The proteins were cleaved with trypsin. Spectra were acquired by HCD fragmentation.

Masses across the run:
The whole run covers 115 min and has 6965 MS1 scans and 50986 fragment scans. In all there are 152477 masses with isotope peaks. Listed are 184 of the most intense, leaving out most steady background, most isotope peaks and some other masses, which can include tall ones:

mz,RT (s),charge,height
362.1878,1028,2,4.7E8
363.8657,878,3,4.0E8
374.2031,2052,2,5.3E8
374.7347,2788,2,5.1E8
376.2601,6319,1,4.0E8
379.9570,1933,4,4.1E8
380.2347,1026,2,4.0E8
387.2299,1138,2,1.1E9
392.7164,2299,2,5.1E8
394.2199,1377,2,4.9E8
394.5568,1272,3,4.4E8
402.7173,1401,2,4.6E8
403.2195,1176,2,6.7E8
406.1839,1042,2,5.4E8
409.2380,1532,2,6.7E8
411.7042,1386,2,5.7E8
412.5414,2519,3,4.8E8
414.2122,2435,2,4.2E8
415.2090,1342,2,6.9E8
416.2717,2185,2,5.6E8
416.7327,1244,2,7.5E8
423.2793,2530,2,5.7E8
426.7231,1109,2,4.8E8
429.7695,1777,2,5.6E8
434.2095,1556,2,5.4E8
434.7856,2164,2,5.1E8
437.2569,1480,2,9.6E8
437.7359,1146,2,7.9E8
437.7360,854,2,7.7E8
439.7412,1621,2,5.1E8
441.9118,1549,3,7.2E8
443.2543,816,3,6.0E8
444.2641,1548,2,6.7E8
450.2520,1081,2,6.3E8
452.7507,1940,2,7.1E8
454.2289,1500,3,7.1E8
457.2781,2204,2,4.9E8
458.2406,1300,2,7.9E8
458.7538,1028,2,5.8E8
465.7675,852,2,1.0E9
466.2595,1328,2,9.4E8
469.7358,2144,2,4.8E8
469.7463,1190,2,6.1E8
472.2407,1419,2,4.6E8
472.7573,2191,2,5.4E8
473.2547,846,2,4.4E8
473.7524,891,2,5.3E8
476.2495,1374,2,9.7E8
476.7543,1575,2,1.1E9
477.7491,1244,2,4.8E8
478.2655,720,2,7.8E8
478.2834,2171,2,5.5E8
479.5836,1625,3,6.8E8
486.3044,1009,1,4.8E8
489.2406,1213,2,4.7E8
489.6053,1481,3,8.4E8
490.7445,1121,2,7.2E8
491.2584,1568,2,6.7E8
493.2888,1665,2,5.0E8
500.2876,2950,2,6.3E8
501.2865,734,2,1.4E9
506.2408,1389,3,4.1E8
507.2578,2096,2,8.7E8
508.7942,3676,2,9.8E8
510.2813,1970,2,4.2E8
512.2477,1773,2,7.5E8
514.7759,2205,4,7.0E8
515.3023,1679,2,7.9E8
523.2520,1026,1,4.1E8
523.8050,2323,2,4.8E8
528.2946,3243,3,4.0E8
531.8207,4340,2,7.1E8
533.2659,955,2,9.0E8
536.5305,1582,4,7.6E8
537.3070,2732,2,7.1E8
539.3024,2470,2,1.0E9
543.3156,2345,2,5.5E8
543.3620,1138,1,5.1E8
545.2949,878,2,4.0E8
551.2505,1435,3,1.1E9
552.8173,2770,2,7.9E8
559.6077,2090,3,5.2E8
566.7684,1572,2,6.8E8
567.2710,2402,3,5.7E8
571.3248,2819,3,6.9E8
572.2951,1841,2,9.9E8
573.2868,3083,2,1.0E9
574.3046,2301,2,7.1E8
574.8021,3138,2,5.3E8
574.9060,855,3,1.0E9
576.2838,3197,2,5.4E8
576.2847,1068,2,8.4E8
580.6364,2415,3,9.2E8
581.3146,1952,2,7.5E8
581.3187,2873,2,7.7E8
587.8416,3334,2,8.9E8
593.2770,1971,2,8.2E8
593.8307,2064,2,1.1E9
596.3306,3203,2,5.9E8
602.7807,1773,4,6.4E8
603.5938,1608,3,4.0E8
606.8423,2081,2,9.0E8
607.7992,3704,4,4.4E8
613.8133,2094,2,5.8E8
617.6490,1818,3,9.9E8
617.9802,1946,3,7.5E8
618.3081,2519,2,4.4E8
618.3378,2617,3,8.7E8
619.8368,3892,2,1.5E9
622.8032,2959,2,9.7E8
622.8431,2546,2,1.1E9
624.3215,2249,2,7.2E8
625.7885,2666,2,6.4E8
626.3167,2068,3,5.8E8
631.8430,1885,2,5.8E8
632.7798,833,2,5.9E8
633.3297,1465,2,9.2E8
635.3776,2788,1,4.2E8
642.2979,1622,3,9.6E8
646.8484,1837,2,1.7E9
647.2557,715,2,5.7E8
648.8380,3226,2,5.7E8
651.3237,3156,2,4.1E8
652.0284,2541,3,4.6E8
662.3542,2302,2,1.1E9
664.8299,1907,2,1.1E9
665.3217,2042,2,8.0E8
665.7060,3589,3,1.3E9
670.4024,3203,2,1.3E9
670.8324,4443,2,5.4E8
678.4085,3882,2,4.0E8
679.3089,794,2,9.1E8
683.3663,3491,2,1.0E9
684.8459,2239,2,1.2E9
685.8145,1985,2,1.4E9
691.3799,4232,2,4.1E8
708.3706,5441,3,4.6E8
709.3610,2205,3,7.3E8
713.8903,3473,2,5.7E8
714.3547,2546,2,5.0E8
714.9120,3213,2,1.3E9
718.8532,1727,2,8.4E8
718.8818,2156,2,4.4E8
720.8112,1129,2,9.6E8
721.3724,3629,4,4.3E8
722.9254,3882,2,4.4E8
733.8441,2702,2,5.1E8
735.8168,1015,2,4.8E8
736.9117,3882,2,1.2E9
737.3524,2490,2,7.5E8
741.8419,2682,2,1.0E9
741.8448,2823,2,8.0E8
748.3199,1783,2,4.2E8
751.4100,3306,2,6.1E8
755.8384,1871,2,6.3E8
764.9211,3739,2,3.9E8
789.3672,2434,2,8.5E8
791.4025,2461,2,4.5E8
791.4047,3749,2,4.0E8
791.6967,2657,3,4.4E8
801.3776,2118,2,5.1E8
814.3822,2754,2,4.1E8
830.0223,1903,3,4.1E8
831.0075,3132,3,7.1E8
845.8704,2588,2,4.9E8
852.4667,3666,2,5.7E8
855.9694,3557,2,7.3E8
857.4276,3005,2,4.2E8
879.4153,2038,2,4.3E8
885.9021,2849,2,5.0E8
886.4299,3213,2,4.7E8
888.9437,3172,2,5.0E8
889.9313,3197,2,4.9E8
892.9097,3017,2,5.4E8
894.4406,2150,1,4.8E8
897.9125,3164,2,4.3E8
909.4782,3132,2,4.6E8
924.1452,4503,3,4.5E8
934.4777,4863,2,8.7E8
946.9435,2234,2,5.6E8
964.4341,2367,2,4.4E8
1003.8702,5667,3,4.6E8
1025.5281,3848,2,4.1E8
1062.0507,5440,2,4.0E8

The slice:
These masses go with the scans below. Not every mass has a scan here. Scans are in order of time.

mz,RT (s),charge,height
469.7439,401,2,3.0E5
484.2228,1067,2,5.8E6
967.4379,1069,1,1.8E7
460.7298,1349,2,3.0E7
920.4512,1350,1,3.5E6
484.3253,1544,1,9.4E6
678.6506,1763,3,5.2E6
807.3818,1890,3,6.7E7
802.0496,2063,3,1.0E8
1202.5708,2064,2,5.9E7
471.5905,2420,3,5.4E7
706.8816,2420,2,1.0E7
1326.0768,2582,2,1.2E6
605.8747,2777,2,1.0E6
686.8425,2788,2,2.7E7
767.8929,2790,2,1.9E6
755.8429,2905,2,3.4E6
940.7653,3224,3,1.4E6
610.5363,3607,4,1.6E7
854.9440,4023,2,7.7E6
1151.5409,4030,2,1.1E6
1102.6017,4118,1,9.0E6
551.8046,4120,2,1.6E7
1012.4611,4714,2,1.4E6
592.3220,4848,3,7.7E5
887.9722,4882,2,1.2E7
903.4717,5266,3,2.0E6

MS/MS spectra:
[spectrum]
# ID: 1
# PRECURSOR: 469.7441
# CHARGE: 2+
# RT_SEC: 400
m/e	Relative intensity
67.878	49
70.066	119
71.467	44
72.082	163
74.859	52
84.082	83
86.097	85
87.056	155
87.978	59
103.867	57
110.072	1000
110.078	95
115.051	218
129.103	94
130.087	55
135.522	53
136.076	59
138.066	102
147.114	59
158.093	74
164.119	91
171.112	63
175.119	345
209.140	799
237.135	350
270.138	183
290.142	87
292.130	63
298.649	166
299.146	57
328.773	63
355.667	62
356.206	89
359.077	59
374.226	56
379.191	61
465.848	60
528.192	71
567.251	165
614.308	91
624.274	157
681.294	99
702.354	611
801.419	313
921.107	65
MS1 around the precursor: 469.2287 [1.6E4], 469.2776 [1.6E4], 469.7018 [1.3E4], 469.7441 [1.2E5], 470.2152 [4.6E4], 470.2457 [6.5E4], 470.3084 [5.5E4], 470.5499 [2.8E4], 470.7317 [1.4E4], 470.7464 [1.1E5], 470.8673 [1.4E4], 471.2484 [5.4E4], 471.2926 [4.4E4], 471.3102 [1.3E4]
Best hit: HVNAVNER (confidence 90%)
Peak annotations: 72.082 [Imm-V]; 87.056 [Imm-N]; 110.072 [Imm-H]; 158.093 [y1-NH3]; 171.112 [AV internal]; 175.119 [y1]; 209.140 [a2]; 237.135 [b2]; 702.354 [y6]; 801.419 [y7]

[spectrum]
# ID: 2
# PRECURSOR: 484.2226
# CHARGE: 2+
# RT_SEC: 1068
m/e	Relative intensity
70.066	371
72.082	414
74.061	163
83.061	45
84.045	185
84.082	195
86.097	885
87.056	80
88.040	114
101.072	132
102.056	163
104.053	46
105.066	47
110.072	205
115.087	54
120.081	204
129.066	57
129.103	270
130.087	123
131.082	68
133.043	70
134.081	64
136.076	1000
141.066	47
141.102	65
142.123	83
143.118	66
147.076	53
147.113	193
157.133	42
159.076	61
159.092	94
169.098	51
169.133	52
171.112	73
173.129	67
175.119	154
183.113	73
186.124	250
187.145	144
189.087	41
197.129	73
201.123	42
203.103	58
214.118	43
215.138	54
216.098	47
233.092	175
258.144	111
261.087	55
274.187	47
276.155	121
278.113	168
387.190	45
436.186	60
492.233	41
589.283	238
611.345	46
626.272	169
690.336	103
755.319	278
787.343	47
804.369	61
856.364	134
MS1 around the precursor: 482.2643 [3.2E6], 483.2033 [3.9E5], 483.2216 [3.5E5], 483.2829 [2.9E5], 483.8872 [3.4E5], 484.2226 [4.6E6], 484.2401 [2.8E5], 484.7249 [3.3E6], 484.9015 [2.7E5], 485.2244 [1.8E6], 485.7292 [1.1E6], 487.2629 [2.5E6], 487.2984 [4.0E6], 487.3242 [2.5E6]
Best hit: YNTPSEEK (confidence 99%)
Peak annotations: 70.066 [Imm-P]; 74.061 [Imm-T]; 84.045 [Imm-E-H2O]; 84.082 [Imm-K-NH3]; 87.056 [Imm-N]; 102.056 [Imm-E]; 129.103 [y1-H2O]; 130.087 [y1-NH3]; 136.076 [Imm-Y]; 147.113 [y1]; 258.144 [y2-H2O]; 261.087 [b2-NH3]; 276.155 [y2]; 278.113 [b2]; 387.190 [y3-H2O]; 492.233 [y4]; 589.283 [y5]; 690.336 [y6]; 787.343 [y7-NH3]; 804.369 [y7]

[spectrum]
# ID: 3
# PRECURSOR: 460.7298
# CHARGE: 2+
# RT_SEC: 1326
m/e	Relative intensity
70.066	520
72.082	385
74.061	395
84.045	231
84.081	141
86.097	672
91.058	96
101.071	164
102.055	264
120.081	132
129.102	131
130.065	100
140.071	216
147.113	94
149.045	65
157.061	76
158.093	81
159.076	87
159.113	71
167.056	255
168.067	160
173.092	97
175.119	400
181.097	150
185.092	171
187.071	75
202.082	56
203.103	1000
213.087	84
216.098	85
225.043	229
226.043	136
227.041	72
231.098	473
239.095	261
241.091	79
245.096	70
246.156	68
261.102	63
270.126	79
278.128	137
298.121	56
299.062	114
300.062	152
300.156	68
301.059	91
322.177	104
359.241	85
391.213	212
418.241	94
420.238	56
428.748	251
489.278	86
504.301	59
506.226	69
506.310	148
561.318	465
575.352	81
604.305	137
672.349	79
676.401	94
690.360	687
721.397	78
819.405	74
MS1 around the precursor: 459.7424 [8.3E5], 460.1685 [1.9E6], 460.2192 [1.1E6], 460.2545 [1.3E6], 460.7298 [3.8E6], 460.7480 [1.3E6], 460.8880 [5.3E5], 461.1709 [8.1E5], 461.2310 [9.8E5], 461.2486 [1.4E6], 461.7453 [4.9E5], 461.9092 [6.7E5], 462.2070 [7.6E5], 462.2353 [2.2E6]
Best hit: TEEGLICR (confidence 99%)
Peak annotations: 74.061 [a1]; 84.045 [Imm-E-H2O]; 86.097 [Imm-L/I]; 102.055 [Imm-E]; 158.093 [y1-NH3]; 159.076 [EG-CO internal]; 175.119 [y1]; 187.071 [EG internal]; 203.103 [a2]; 213.087 [b2-H2O]; 231.098 [b2]; 261.102 [y2-NH3]; 278.128 [y2]; 300.156 [EGL internal]; 391.213 [y3]; 504.301 [y4]; 561.318 [y5]; 672.349 [y6-H2O]; 690.360 [y6]; 819.405 [y7]

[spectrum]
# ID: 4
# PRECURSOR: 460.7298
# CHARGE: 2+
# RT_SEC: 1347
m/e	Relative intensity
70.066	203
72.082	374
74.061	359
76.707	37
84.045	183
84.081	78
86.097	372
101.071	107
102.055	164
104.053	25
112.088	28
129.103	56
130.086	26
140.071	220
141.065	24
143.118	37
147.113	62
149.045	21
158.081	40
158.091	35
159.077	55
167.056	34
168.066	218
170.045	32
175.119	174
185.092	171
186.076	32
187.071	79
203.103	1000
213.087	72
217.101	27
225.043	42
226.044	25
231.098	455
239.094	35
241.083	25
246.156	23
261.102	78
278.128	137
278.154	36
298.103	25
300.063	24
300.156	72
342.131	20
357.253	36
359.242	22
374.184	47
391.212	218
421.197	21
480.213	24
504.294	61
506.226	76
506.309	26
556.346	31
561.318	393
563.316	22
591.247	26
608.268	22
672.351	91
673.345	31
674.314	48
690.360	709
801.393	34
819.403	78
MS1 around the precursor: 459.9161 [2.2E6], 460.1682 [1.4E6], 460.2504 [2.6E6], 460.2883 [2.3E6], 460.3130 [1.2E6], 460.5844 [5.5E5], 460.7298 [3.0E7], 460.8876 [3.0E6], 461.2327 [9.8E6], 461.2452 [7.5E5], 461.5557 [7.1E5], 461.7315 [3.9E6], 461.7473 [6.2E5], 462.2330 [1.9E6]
The same precursor as scan 3 and at about the same time. Recurring here: that scan's b2, y1, y2, y3, y4, y5, y6 and y7.
Best hit: TEEGLICR (confidence 99%)
Peak annotations: 74.061 [a1]; 84.045 [Imm-E-H2O]; 86.097 [Imm-L/I]; 102.055 [Imm-E]; 112.088 [Imm-R-NH3]; 158.091 [y1-NH3]; 159.077 [EG-CO internal]; 175.119 [y1]; 187.071 [EG internal]; 203.103 [a2]; 213.087 [b2-H2O]; 217.101 [IC internal]; 231.098 [b2]; 261.102 [y2-NH3]; 278.128 [y2]; 300.156 [EGL internal]; 342.131 [b3-H2O]; 374.184 [y3-NH3]; 391.212 [y3]; 504.294 [y4]; 561.318 [y5]; 672.351 [y6-H2O]; 690.360 [y6]; 801.393 [y7-H2O]; 819.403 [y7]

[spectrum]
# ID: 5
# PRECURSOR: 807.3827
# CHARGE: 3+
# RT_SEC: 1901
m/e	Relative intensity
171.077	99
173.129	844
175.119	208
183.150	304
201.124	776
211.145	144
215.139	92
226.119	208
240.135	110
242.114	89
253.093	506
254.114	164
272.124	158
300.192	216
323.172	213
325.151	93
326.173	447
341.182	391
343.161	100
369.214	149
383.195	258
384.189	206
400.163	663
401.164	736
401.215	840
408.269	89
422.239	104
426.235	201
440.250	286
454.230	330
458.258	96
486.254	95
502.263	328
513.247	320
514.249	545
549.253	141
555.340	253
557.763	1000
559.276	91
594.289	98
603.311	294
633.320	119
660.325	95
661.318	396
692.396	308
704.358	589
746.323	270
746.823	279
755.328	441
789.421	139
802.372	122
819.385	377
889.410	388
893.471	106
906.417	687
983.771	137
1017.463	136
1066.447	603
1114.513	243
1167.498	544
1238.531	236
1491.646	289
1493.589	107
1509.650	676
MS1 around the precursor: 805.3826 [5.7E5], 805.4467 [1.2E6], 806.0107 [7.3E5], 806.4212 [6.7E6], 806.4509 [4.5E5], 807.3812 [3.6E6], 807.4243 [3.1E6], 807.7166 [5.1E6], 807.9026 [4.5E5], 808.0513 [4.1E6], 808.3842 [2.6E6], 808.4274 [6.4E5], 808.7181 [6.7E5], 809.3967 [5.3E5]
Best hit: TVVSAPIDGAP(ox)GTATC(cam)SDTTTPER (confidence 70%)
Peak annotations: 171.077 [P(ox)G internal]; 173.129 [a2]; 175.119 [y1]; 183.150 [PI-CO internal]; 201.124 [b2]; 211.145 [PI internal]; 242.114 [GAP(ox) internal]; 254.114 [P(ox)GT-H2O internal]; 272.124 [P(ox)GT internal]; 300.192 [b3]; 326.173 [PID internal]; 343.161 [AP(ox)GT internal]; 369.214 [b4-H2O]; 383.195 [PIDG internal]; 384.189 [y3-NH3]; 401.215 [y3]; 440.250 [b5-H2O]; 454.230 [PIDGA internal]; 458.258 [b5]; 502.263 [y4]; 603.311 [y5]; 704.358 [y6]; 746.323 [y14-H2O(2+)]; 746.823 [y14-NH3(2+)]; 755.328 [y14(2+)]; 819.385 [y7]; 893.471 [b10-H2O]; 906.417 [y8]; 1017.463 [y20(2+)]; 1066.447 [y9]; 1167.498 [y10]; 1238.531 [y11]; 1491.646 [y14-H2O]; 1509.650 [y14]

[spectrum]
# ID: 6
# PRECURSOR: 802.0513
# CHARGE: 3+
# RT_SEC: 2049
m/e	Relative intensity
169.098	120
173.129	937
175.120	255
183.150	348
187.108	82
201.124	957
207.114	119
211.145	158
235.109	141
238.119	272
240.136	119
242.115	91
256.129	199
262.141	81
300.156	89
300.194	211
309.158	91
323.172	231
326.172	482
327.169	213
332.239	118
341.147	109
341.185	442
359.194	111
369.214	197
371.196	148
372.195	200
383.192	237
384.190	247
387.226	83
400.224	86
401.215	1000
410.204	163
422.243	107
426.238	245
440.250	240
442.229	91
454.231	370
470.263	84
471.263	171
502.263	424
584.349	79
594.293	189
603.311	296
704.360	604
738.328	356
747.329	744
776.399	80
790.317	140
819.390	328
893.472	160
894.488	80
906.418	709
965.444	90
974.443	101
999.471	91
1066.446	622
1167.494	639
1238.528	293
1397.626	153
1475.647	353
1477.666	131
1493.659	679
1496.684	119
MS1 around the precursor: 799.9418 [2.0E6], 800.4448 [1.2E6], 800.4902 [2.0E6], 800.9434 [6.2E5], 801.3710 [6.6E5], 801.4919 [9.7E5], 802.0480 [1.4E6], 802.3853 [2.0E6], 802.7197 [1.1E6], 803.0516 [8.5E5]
Best hit: TVVSAPIDGAPGTATC(cam)SDTTTPER (confidence 99%)
Peak annotations: 169.098 [AP internal]; 173.129 [a2]; 175.120 [y1]; 183.150 [PI-CO internal]; 187.108 [VS internal]; 201.124 [b2]; 211.145 [PI internal]; 238.119 [SAP-H2O internal]; 256.129 [SAP internal]; 300.156 [TTP internal]; 300.194 [b3]; 326.172 [PID internal]; 327.169 [APGT internal]; 341.147 [DGAP internal]; 369.214 [b4-H2O]; 383.192 [PIDG internal]; 384.190 [y3-NH3]; 387.226 [b4]; 401.215 [y3]; 440.250 [b5-H2O]; 454.231 [PIDGA internal]; 502.263 [y4]; 603.311 [y5]; 704.360 [y6]; 738.328 [y14-H2O(2+)]; 747.329 [y14(2+)]; 819.390 [y7]; 893.472 [b10-H2O]; 906.418 [y8]; 1066.446 [y9]; 1167.494 [y10]; 1238.528 [y11]; 1475.647 [y14-H2O]; 1493.659 [y14]

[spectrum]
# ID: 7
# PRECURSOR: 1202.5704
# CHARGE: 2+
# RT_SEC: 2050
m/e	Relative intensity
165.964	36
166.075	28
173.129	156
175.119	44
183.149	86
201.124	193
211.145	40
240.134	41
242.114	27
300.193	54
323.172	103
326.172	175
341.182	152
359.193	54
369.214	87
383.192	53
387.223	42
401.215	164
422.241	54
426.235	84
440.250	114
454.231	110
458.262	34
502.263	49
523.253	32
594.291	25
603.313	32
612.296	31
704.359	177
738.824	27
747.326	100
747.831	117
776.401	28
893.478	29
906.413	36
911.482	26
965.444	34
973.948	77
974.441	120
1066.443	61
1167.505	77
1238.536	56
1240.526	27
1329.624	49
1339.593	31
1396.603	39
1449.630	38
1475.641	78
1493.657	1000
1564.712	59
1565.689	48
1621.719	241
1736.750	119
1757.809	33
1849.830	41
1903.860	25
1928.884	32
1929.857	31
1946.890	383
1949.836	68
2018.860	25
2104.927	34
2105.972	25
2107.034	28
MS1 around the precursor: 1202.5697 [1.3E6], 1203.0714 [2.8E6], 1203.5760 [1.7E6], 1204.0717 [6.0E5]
The same neutral mass as scan 6, at another charge and at about the same time. Shared peaks include scan 6's y5, y6, y8, y9, y10, y11, y14 and y14(2+).
Best hit: TVVSAPIDGAPGTATC(cam)SDTTTPER (confidence 99%)
Peak annotations: 173.129 [a2]; 175.119 [y1]; 183.149 [PI-CO internal]; 201.124 [b2]; 211.145 [PI internal]; 300.193 [b3]; 326.172 [PID internal]; 369.214 [b4-H2O]; 383.192 [PIDG internal]; 387.223 [b4]; 401.215 [y3]; 440.250 [b5-H2O]; 454.231 [PIDGA internal]; 458.262 [b5]; 502.263 [y4]; 603.313 [y5]; 704.359 [y6]; 738.824 [y14-NH3(2+)]; 747.326 [y14(2+)]; 747.831 [y14(2+) isotope]; 893.478 [b10-H2O]; 906.413 [y8]; 911.482 [b10]; 965.444 [y19-NH3(2+)]; 973.948 [y19(2+)]; 974.441 [y19(2+) isotope]; 1066.443 [y9]; 1167.505 [y10]; 1238.536 [y11]; 1339.593 [y12]; 1396.603 [y13]; 1475.641 [y14-H2O]; 1493.657 [y14]; 1564.712 [y15]; 1621.719 [y16]; 1736.750 [y17]; 1849.830 [y18]; 1928.884 [y19-H2O]; 1929.857 [y19-NH3]; 1946.890 [y19]; 2104.927 [y21]

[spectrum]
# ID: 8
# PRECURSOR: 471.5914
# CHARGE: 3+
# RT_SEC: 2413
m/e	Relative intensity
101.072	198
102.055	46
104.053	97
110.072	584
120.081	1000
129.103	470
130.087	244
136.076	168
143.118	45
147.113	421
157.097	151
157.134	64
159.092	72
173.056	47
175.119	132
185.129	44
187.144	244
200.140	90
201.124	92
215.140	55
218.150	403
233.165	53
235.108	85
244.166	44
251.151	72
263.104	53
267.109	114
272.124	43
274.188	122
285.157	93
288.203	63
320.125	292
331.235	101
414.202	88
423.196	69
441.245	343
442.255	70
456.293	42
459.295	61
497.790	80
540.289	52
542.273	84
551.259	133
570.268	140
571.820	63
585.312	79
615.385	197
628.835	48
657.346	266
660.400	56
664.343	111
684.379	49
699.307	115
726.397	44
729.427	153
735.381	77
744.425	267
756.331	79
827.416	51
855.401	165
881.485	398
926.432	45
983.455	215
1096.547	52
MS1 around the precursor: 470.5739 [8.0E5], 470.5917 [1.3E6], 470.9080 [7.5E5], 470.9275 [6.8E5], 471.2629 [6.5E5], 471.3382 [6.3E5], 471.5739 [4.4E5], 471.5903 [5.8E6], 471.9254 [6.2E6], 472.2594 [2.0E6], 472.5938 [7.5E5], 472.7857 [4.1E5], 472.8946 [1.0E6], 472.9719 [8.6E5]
Best hit: VGDFIHEGVQIAK (confidence 99%)
Peak annotations: 101.072 [Imm-Q]; 102.055 [Imm-E]; 110.072 [Imm-H]; 120.081 [Imm-F]; 129.103 [a2]; 130.087 [y1-NH3]; 147.113 [y1]; 157.097 [b2]; 157.134 [IA-CO internal]; 173.056 [GD internal]; 185.129 [IA internal]; 200.140 [y2-H2O]; 201.124 [y2-NH3]; 218.150 [y2]; 235.108 [DF-CO internal]; 251.151 [IH internal]; 263.104 [DF internal]; 267.109 [HE internal]; 272.124 [b3]; 285.157 [GVQ internal]; 320.125 [GDF internal]; 331.235 [y3]; 423.196 [HEGV internal]; 441.245 [y8(2+)]; 459.295 [y4]; 497.790 [y9(2+)]; 615.385 [y6]; 628.835 [y11(2+)]; 657.346 [y12(2+)]; 744.425 [y7]; 855.401 [b8]; 881.485 [y8]

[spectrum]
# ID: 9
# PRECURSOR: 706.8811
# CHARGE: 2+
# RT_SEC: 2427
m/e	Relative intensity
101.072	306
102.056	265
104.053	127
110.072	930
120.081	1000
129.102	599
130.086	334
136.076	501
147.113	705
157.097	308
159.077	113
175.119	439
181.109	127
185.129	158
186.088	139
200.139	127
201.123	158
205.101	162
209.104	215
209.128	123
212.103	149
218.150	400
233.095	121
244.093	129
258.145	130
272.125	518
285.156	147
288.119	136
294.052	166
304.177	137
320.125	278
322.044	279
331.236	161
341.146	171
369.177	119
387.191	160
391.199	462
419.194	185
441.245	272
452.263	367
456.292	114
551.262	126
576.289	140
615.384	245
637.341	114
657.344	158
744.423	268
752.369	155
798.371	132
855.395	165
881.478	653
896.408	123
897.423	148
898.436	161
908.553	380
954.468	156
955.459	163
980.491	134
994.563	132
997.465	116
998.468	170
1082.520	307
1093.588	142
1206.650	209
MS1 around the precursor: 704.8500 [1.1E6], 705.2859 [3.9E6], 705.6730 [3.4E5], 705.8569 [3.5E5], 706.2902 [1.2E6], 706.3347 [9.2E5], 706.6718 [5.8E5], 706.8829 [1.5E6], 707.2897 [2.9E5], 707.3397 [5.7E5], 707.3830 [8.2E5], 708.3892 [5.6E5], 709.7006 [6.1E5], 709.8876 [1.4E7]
Same neutral mass as scan 8, in a different charge state and at about the same time. Shared peaks include that scan's y1, y2, y3, y6, y7, y8, y8(2+) and y12(2+).
Best hit: VGDFIHEGVQIAK (confidence 99%)
Peak annotations: 101.072 [Imm-Q]; 102.056 [Imm-E]; 110.072 [Imm-H]; 120.081 [Imm-F]; 129.102 [a2]; 130.086 [y1-NH3]; 147.113 [y1]; 157.097 [b2]; 185.129 [IA internal]; 200.139 [y2-H2O]; 201.123 [y2-NH3]; 218.150 [y2]; 272.125 [b3]; 285.156 [GVQ internal]; 320.125 [GDF internal]; 331.236 [y3]; 391.199 [a4]; 419.194 [b4]; 441.245 [y8(2+)]; 615.384 [y6]; 657.344 [y12(2+)]; 744.423 [y7]; 798.371 [b7]; 855.395 [b8]; 881.478 [y8]; 954.468 [b9]; 994.563 [y9]; 1082.520 [b10]

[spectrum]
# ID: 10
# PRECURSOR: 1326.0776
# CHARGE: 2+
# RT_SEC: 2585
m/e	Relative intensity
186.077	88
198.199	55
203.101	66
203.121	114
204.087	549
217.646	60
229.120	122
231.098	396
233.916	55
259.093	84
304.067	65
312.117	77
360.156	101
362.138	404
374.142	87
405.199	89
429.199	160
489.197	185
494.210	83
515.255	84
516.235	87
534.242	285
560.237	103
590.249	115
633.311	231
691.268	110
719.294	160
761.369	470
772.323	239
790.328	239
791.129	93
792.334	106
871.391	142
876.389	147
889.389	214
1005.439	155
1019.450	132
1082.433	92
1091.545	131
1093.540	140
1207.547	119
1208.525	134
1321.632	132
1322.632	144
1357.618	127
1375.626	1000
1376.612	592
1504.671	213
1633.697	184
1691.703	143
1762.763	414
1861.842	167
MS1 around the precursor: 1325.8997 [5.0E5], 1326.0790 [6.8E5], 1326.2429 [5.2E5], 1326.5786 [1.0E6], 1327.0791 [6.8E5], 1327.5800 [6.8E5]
Best hit: TEMVEEAVEEEPATTEDGAVEEEK (confidence 99%)
Peak annotations: 203.101 [a2]; 229.120 [VE internal]; 231.098 [b2]; 259.093 [EE internal]; 360.156 [EMV internal]; 362.138 [b3]; 405.199 [y3]; 429.199 [VEEA internal]; 516.235 [y4-H2O]; 534.242 [y4]; 590.249 [b5]; 633.311 [y5]; 719.294 [b6]; 761.369 [y7]; 772.323 [b7-H2O]; 790.328 [b7]; 871.391 [b8-H2O]; 876.389 [y8]; 889.389 [b8]; 1005.439 [y9]; 1207.547 [y11]; 1357.618 [y13-H2O]; 1375.626 [y13]; 1504.671 [y14]; 1633.697 [y15]; 1762.763 [y16]; 1861.842 [y17]

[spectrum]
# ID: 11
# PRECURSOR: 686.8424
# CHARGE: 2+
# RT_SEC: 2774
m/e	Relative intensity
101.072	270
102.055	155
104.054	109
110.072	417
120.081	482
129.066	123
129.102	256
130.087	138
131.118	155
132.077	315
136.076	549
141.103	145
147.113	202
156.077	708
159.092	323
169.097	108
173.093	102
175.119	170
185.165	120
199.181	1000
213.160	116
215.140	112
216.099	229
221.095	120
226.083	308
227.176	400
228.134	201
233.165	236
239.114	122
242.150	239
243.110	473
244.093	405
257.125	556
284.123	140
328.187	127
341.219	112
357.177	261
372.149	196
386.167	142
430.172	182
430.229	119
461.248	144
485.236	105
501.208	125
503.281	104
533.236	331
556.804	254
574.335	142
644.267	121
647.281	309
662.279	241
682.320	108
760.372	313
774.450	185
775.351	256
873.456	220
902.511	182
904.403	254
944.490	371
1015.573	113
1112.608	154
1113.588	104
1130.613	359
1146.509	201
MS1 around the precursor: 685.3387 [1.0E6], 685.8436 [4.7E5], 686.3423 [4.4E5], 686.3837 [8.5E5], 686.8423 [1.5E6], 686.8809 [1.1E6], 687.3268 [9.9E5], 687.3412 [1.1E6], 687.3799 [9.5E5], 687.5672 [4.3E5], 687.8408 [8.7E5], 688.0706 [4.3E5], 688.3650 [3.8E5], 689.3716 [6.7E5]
Best hit: LLNQELEFETH (confidence 99%)
Peak annotations: 101.072 [Imm-Q]; 102.055 [Imm-E]; 110.072 [Imm-H]; 120.081 [Imm-F]; 156.077 [y1]; 199.181 [a2]; 227.176 [b2]; 239.114 [y2-H2O]; 257.125 [y2]; 341.219 [b3]; 372.149 [NQE internal]; 386.167 [y3]; 485.236 [LNQE internal]; 533.236 [y4]; 644.267 [y5-H2O]; 662.279 [y5]; 904.403 [y7]; 1146.509 [y9]

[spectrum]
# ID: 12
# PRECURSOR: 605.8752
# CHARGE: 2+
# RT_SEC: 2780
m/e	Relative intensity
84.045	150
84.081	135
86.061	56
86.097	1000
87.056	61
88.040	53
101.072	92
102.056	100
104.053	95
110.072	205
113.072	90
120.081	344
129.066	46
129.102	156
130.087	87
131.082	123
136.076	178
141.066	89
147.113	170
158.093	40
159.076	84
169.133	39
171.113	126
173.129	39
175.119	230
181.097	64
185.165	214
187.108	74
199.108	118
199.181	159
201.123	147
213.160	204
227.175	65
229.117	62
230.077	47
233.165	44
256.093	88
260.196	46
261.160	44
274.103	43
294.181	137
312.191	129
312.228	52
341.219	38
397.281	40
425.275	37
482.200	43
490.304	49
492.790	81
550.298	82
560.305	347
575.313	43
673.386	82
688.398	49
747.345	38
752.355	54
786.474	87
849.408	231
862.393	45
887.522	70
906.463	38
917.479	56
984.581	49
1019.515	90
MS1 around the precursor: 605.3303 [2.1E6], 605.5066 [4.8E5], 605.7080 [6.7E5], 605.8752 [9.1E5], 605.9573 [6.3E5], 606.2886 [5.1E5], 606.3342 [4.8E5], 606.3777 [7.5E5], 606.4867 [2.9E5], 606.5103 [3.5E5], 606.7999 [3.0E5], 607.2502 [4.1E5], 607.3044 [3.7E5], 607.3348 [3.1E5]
Best hit: LLPTLIPSTQK (confidence 99%)
Peak annotations: 84.045 [Imm-Q-NH3]; 84.081 [Imm-K-NH3]; 86.097 [Imm-L/I]; 101.072 [Imm-Q]; 129.102 [y1-H2O]; 130.087 [y1-NH3]; 147.113 [y1]; 199.181 [a2]; 227.175 [b2]; 294.181 [LPT-H2O internal]; 312.191 [LPT internal]; 397.281 [a4]; 425.275 [b4]; 492.790 [y9(2+)]; 560.305 [y5]; 673.386 [y6]; 786.474 [y7]; 887.522 [y8]; 984.581 [y9]
Probable co-eluting peptide: GTDVESAHGIPSDFLDR/3 at m/z 605.96, with 159.076 [b2]; 175.119 [y1]; 274.103 [b3]; 550.298 [y4]; 752.355 [y6]; 849.408 [y7]; 1019.515 [y9]

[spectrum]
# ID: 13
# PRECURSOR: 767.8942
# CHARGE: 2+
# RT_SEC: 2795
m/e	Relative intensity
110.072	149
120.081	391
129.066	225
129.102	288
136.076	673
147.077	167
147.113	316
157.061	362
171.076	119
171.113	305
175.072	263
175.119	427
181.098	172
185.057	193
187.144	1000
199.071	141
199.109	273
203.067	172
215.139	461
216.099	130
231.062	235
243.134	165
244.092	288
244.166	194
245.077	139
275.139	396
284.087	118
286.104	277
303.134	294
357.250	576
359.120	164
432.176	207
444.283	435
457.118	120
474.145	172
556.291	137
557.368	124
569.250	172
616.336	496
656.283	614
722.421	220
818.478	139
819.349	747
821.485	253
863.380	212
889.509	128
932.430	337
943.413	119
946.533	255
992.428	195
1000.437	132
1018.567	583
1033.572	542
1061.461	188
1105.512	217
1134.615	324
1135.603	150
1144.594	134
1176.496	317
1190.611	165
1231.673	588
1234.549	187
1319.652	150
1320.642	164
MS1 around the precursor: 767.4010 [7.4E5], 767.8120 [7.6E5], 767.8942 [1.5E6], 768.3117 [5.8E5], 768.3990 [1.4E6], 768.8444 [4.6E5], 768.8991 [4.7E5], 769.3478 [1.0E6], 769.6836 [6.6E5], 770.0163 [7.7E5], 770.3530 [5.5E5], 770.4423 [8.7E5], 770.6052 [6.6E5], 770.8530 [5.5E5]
Best hit: SSEPTSGANFLSPLK (confidence 99%)
Peak annotations: 120.081 [Imm-F]; 129.102 [y1-H2O]; 147.077 [a2]; 147.113 [y1]; 157.061 [b2-H2O]; 175.072 [b2]; 216.099 [SGA internal]; 286.104 [b3-H2O]; 357.250 [y3]; 444.283 [y4]; 557.368 [y5]; 616.336 [y12(2+)]; 818.478 [y7]; 889.509 [y8]; 946.533 [y9]; 1033.572 [y10]; 1134.615 [y11]; 1231.673 [y12]
Probable co-eluting peptide: DDQDELYSSFC(cam)R/2 at m/z 767.81, with 175.119 [y1]; 231.062 [b2]; 359.120 [b3]; 474.145 [b4]; 569.250 [y4]; 656.283 [y5]; 819.349 [y6]; 932.430 [y7]; 1176.496 [y9]

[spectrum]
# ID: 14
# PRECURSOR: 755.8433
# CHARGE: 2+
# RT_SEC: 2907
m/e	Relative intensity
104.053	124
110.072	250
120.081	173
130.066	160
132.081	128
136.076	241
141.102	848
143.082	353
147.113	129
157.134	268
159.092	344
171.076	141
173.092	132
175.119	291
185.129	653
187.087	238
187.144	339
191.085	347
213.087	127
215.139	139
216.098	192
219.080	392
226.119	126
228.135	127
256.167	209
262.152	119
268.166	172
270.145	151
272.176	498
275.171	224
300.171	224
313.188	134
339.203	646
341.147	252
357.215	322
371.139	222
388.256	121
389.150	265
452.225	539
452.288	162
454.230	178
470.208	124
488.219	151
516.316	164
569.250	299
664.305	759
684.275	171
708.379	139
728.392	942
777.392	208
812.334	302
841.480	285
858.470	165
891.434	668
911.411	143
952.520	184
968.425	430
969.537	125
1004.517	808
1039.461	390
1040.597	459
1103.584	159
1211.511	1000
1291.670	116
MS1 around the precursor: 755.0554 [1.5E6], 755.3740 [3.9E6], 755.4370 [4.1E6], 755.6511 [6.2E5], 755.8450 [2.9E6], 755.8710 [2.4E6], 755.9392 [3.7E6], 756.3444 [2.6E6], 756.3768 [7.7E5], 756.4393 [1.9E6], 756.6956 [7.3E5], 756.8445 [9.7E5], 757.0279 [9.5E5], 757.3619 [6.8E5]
Best hit: LWGDAGVQDC(cam)FSR (confidence 99%)
Peak annotations: 120.081 [Imm-F]; 159.092 [Imm-W]; 175.119 [y1]; 228.135 [AGV internal]; 262.152 [y2]; 272.176 [a2]; 300.171 [b2]; 569.250 [y4]; 684.275 [y5]; 812.334 [y6]; 911.411 [y7]; 968.425 [y8]; 1039.461 [y9]; 1211.511 [y11]
Probable co-eluting peptide: SMSTVINLPDGGYR/2 at m/z 755.37, with 219.080 [b2]; 452.225 [y4]; 664.305 [y6]; 777.392 [y7]; 891.434 [y8]; 1004.517 [y9]; 1103.584 [y10]; 1291.670 [y12]

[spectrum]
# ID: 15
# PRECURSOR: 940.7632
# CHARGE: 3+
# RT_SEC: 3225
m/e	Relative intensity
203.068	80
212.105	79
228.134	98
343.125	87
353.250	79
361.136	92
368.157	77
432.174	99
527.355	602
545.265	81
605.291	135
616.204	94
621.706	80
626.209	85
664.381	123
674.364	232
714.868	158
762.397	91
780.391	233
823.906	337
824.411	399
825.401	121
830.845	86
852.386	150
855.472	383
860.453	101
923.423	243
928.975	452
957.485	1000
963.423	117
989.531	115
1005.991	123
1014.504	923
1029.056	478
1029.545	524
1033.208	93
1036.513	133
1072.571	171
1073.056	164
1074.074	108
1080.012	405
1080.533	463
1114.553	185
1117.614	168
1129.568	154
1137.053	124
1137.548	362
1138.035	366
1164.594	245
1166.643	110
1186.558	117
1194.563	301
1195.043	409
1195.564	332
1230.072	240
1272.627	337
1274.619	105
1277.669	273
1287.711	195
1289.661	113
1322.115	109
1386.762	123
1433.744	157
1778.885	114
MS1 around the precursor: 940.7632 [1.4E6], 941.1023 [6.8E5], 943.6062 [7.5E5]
Best hit: GTSDADNMNGPLSMRPGEESVGPMTLR as its M+1 isotope (confidence 90%) / GTSDADN(deam)MNGPLSMRPGEESVGPMTLR (confidence 5%)
Peak annotations (best match): 343.125 [b4-H2O]; 361.136 [b4]; 432.174 [b5]; 674.364 [y6]; 714.868 [y13(2+)]; 780.391 [y14(2+)]; 823.906 [y15(2+)]; 824.411 [y15(2+) isotope]; 928.975 [y17(2+)]; 957.485 [y18(2+)]; 1005.991 [y19-NH3(2+)]; 1014.504 [y19(2+)]; 1137.053 [y21(2+)]; 1137.548 [y21(2+) isotope]; 1194.563 [y22(2+)]; 1230.072 [y23(2+)]; 1272.627 [y12]; 1322.115 [y25-H2O(2+)]

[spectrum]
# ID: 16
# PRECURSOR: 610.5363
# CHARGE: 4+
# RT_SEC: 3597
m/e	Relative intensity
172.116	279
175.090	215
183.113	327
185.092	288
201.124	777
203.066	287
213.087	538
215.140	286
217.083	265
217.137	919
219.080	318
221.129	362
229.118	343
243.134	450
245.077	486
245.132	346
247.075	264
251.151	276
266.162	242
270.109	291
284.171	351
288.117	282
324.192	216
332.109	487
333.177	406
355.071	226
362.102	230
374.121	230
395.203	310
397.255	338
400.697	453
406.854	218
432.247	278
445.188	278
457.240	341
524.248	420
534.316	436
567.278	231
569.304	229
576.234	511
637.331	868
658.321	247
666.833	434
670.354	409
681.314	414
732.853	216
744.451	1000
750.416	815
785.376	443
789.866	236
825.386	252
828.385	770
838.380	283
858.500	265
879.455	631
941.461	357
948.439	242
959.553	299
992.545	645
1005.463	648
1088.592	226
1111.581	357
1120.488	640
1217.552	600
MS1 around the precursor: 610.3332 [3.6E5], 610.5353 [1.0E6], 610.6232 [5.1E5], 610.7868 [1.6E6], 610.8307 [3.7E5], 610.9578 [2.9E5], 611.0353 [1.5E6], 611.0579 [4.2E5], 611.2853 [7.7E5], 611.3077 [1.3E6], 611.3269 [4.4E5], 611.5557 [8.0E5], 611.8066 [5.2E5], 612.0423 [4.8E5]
Best hit: MLSDELTADMDEETNPLHLHK (confidence 99%)
Peak annotations: 217.137 [a2]; 245.132 [b2]; 266.162 [y2-H2O]; 270.109 [TAD-H2O internal]; 284.171 [y2]; 288.117 [TAD internal]; 332.109 [SDE internal]; 362.102 [DMD internal]; 374.121 [DEE internal]; 397.255 [y3]; 534.316 [y4]; 576.234 [b5]; 658.321 [y11-NH3(2+)]; 666.833 [y11(2+)]; 744.451 [y6]; 789.866 [y13(2+)]; 825.386 [y14(2+)]; 858.500 [y7]; 959.553 [y8]; 1088.592 [y9]
Probable co-eluting peptide: MANIHNFILGLPDGYDTHVGEK/4 at m/z 611.06, with 333.177 [y3]; 432.247 [y4]; 569.304 [y5]; 670.354 [y6]; 681.314 [b6]; 785.376 [y7]; 828.385 [b7]; 948.439 [y8]; 1005.463 [y9]; 1111.581 [b10]; 1120.488 [y10]; 1217.552 [y11]

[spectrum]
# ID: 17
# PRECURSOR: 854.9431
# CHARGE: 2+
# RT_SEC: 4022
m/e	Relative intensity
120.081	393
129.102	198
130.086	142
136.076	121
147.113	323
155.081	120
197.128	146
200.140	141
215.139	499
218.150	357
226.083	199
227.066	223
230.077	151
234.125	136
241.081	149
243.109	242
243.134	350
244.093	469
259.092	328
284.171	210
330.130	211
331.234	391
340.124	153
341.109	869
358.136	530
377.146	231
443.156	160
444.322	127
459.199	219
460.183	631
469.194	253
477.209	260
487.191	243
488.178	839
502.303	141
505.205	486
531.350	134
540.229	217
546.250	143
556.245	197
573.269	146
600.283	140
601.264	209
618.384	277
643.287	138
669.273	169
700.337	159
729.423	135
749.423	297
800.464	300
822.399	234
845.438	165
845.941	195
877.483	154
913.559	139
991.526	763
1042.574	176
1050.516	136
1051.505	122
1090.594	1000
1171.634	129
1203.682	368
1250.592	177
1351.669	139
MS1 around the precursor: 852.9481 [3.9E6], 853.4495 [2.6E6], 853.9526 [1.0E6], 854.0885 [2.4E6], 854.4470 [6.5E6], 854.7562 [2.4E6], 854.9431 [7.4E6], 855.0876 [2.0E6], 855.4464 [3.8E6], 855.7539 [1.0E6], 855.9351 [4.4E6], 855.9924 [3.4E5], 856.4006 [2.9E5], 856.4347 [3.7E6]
Best hit: none found

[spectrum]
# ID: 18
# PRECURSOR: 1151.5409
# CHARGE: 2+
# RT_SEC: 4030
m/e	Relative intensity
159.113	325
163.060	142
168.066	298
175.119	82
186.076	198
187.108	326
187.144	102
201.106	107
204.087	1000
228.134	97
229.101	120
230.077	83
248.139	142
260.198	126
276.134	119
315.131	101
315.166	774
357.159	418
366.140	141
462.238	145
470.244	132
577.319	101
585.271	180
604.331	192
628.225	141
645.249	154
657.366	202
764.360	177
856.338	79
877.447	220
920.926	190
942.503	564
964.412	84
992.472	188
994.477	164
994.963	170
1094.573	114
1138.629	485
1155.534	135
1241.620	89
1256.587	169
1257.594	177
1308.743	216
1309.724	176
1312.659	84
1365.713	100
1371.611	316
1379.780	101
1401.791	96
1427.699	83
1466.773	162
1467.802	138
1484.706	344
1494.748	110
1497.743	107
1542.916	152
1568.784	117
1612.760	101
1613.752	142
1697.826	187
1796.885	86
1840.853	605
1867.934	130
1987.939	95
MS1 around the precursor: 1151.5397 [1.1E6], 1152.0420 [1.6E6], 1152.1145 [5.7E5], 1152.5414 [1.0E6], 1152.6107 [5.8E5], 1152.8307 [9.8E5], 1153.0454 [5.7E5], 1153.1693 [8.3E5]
Best hit: SVQFPMQLDTYDLC(cam)SQELK (confidence 99%)
Peak annotations: 159.113 [a2]; 187.108 [b2]; 260.198 [y2]; 315.166 [b3]; 357.159 [PMQ internal]; 462.238 [b4]; 470.244 [PMQL internal]; 585.271 [PMQLD internal]; 604.331 [y5]; 764.360 [y6]; 877.447 [y7]; 920.926 [y15(2+)]; 992.472 [y8]; 994.477 [y16(2+)]; 1155.534 [y9]; 1256.587 [y10]; 1257.594 [y10 isotope]; 1371.611 [y11]; 1484.706 [y12]; 1612.760 [y13]; 1613.752 [y13 isotope]; 1840.853 [y15]; 1987.939 [y16]

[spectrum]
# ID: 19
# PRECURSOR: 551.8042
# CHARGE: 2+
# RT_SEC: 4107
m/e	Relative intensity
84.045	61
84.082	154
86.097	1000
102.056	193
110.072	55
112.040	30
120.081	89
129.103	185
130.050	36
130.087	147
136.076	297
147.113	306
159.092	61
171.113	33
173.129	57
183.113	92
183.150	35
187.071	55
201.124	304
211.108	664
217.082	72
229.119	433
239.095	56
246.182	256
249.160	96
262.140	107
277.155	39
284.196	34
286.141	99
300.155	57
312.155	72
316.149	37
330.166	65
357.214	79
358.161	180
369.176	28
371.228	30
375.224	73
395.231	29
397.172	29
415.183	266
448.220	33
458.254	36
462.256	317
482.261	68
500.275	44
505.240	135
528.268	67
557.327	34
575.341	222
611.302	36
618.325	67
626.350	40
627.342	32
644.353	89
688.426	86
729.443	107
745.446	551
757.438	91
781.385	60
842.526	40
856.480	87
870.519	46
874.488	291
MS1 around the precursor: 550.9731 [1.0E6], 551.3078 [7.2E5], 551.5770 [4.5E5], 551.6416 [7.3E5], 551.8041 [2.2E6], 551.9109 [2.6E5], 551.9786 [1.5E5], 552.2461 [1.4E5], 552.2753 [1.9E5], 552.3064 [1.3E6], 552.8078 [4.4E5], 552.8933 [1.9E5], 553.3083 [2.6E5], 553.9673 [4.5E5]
Best hit: (ac)-SVEGLLSEVK (confidence 99%)
Peak annotations: 84.045 [Imm-E-H2O]; 84.082 [Imm-K-NH3]; 86.097 [Imm-L/I]; 102.056 [a1]; 129.103 [y1-H2O]; 130.050 [b1]; 130.087 [y1-NH3]; 147.113 [y1]; 171.113 [GL internal]; 187.071 [EG internal]; 201.124 [a2]; 211.108 [b2-H2O]; 217.082 [SE internal]; 229.119 [b2]; 246.182 [y2]; 284.196 [GLL internal]; 286.141 [VEG internal]; 300.155 [EGL internal]; 316.149 [SEV internal]; 330.166 [a3]; 357.214 [y3-H2O]; 358.161 [b3]; 371.228 [GLLS internal]; 375.224 [y3]; 397.172 [b4-H2O]; 415.183 [b4]; 462.256 [y4]; 500.275 [a5]; 528.268 [b5]; 557.327 [y5-H2O]; 575.341 [y5]; 688.426 [y6]; 745.446 [y7]; 856.480 [y8-H2O]; 874.488 [y8]
Probable co-eluting peptide: RPFGVSLLYIGWDK/3 at m/z 550.97, with 262.140 [y2]; 448.220 [y3]; 458.254 [b4]; 505.240 [y4]; 618.325 [y5]; 644.353 [b6]; 757.438 [b7]; 781.385 [y6]; 870.519 [b8]

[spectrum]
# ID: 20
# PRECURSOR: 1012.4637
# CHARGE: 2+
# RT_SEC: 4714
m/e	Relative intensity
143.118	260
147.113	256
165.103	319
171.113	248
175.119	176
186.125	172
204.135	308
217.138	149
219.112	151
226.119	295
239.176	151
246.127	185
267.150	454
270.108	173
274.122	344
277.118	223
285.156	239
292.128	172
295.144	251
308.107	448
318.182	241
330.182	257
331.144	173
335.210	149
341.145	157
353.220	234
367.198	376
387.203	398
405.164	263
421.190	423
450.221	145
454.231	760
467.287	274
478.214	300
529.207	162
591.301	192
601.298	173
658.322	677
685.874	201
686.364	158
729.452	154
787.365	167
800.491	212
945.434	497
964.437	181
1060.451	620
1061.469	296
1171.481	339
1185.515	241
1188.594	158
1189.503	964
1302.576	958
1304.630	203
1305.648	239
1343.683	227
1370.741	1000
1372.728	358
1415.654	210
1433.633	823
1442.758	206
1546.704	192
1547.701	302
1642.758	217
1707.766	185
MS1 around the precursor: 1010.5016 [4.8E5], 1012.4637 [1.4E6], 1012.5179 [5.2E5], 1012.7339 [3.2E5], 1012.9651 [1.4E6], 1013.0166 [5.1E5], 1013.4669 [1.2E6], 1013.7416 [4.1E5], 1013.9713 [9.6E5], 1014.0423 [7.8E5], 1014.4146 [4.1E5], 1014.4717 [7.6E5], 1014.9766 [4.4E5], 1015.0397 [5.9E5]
Best hit: GIFC(cam)LMIEDGTEGFSYGK (confidence 99%)
Peak annotations: 143.118 [a2]; 147.113 [y1]; 171.113 [b2]; 186.125 [y2-H2O]; 204.135 [y2]; 246.127 [C(cam)L-CO internal]; 274.122 [C(cam)L internal]; 292.128 [GFS internal]; 308.107 [FC(cam) internal]; 318.182 [b3]; 367.198 [y3]; 405.164 [C(cam)LM internal]; 421.190 [IFC(cam) internal]; 450.221 [a4]; 454.231 [y4]; 478.214 [b4]; 591.301 [b5]; 601.298 [y5]; 658.322 [y6]; 787.365 [y7]; 945.434 [y9]; 1060.451 [y10]; 1189.503 [y11]; 1302.576 [y12]; 1433.633 [y13]; 1546.704 [y14]; 1547.701 [y14 isotope]

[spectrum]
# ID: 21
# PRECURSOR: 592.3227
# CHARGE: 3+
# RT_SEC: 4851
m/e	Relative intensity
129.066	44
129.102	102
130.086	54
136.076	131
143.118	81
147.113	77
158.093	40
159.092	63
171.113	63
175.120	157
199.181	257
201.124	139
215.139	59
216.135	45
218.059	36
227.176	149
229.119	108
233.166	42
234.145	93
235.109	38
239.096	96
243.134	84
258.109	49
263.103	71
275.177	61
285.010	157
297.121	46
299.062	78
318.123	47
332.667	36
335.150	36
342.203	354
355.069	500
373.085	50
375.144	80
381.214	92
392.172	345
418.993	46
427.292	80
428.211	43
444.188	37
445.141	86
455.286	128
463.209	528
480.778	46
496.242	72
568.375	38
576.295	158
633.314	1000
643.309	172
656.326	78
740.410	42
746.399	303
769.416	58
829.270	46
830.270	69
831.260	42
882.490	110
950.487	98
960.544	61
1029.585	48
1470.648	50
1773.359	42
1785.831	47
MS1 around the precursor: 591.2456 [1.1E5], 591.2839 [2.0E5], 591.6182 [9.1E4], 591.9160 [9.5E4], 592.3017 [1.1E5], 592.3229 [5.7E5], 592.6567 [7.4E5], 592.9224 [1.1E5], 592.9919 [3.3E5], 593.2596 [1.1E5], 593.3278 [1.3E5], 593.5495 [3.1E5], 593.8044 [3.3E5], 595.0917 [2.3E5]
Best hit: LIDIIEQGFIGLAGC(cam)R (confidence 99%)
Peak annotations: 129.066 [AG internal]; 143.118 [IG-CO internal]; 158.093 [y1-NH3]; 171.113 [IG internal]; 175.120 [y1]; 199.181 [a2]; 201.124 [ID-CO internal]; 215.139 [IE-CO internal]; 218.059 [GC(cam) internal]; 227.176 [b2]; 229.119 [ID internal]; 243.134 [IE internal]; 258.109 [EQ internal]; 318.123 [y2-NH3]; 335.150 [y2]; 342.203 [b3]; 375.144 [y3-NH3]; 392.172 [y3]; 427.292 [a4]; 428.211 [IEQG internal]; 455.286 [b4]; 463.209 [y4]; 568.375 [b5]; 576.295 [y5]; 633.314 [y6]; 746.399 [y7]; 882.490 [b8]; 950.487 [y9]

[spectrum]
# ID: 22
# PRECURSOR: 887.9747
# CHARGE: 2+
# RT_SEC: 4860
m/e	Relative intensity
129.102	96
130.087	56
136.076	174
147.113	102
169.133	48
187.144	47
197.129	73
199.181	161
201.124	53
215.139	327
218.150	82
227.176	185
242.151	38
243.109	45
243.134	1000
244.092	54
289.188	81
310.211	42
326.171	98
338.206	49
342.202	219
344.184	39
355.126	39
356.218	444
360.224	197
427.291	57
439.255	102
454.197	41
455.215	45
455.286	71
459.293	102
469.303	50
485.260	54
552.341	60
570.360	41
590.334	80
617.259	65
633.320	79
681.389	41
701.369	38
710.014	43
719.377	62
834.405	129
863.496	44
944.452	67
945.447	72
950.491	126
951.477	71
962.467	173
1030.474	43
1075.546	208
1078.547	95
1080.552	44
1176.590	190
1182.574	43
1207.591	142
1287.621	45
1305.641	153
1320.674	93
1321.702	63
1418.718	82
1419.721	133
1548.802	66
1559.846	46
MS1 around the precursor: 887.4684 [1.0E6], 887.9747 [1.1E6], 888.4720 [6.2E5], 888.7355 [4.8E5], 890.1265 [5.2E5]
Best hit: LEILETLQDEMVAAAK as its M+1 isotope (confidence 90%)
Peak annotations: 129.102 [y1-H2O]; 130.087 [y1-NH3]; 147.113 [y1]; 199.181 [IL-CO internal]; 201.124 [y2-NH3]; 215.139 [a2]; 218.150 [y2]; 227.176 [IL internal]; 242.151 [LQ internal]; 243.134 [b2]; 244.092 [QD internal]; 289.188 [y3]; 326.171 [LET-H2O internal]; 338.206 [b3-H2O]; 344.184 [LET internal]; 356.218 [b3]; 360.224 [y4]; 459.293 [y5]; 469.303 [b4]; 485.260 [EILE internal]; 590.334 [y6]; 681.389 [b6-H2O]; 701.369 [y7-H2O]; 719.377 [y7]; 834.405 [y8]; 944.452 [y9-H2O]; 945.447 [y9-H2O isotope]; 962.467 [y9]; 1075.546 [y10]; 1176.590 [y11]; 1287.621 [y12-H2O]; 1305.641 [y12]; 1418.718 [y13]; 1419.721 [y13 isotope]

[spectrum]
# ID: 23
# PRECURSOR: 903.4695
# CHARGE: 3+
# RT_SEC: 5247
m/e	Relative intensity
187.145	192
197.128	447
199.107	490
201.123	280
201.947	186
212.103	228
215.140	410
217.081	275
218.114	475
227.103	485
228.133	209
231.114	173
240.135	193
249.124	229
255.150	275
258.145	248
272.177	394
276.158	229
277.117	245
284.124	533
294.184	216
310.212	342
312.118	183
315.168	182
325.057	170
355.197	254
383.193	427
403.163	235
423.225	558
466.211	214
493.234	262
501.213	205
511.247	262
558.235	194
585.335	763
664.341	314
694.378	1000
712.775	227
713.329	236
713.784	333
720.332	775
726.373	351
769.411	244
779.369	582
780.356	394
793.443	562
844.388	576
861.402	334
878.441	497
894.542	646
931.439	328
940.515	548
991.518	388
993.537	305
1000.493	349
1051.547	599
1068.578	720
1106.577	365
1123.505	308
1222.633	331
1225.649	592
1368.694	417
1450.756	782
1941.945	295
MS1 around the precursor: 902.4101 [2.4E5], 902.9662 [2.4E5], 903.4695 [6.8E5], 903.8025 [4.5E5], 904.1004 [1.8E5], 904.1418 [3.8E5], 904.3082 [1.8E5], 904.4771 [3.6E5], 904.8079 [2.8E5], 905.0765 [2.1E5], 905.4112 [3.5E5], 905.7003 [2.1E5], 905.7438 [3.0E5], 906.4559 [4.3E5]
Best hit: ITIPVGC(cam)STELSPEGVQFVSALFEK (confidence 90%)
Peak annotations: 187.145 [a2]; 197.128 [b2-H2O]; 215.140 [b2]; 258.145 [y2-H2O]; 276.158 [y2]; 284.124 [PEG internal]; 310.212 [b3-H2O]; 383.193 [PEGV internal]; 423.225 [y3]; 501.213 [PVGC(cam)S internal]; 694.378 [y6]; 769.411 [y14(2+)]; 793.443 [y7]; 940.515 [y8]; 1051.547 [y9-NH3]; 1068.578 [y9]; 1450.756 [y13]

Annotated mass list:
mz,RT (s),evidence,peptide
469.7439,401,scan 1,HVNAVNER
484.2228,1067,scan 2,YNTPSEEK
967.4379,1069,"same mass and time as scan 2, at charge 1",YNTPSEEK
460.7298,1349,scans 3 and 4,TEEGLICR
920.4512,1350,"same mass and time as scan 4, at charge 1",TEEGLICR
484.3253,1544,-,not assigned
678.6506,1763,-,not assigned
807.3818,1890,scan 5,TVVSAPIDGAP(ox)GTATC(cam)SDTTTPER (uncertain)
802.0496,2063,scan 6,TVVSAPIDGAPGTATC(cam)SDTTTPER
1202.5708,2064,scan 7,TVVSAPIDGAPGTATC(cam)SDTTTPER
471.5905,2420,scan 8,VGDFIHEGVQIAK
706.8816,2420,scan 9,VGDFIHEGVQIAK
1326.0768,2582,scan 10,TEMVEEAVEEEPATTEDGAVEEEK
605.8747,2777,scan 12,LLPTLIPSTQK
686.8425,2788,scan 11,LLNQELEFETH
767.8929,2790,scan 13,SSEPTSGANFLSPLK
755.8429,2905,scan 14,LWGDAGVQDC(cam)FSR
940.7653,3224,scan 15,GTSDADNMNGPLSMRPGEESVGPMTLR as its M+1 isotope
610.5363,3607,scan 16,MLSDELTADMDEETNPLHLHK
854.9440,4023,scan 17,not assigned
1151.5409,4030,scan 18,SVQFPMQLDTYDLC(cam)SQELK
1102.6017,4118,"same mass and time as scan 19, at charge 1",(ac)-SVEGLLSEVK
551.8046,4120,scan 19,(ac)-SVEGLLSEVK
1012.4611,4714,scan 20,GIFC(cam)LMIEDGTEGFSYGK
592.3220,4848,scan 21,LIDIIEQGFIGLAGC(cam)R
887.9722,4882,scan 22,LEILETLQDEMVAAAK as its M+1 isotope
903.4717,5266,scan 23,ITIPVGC(cam)STELSPEGVQFVSALFEK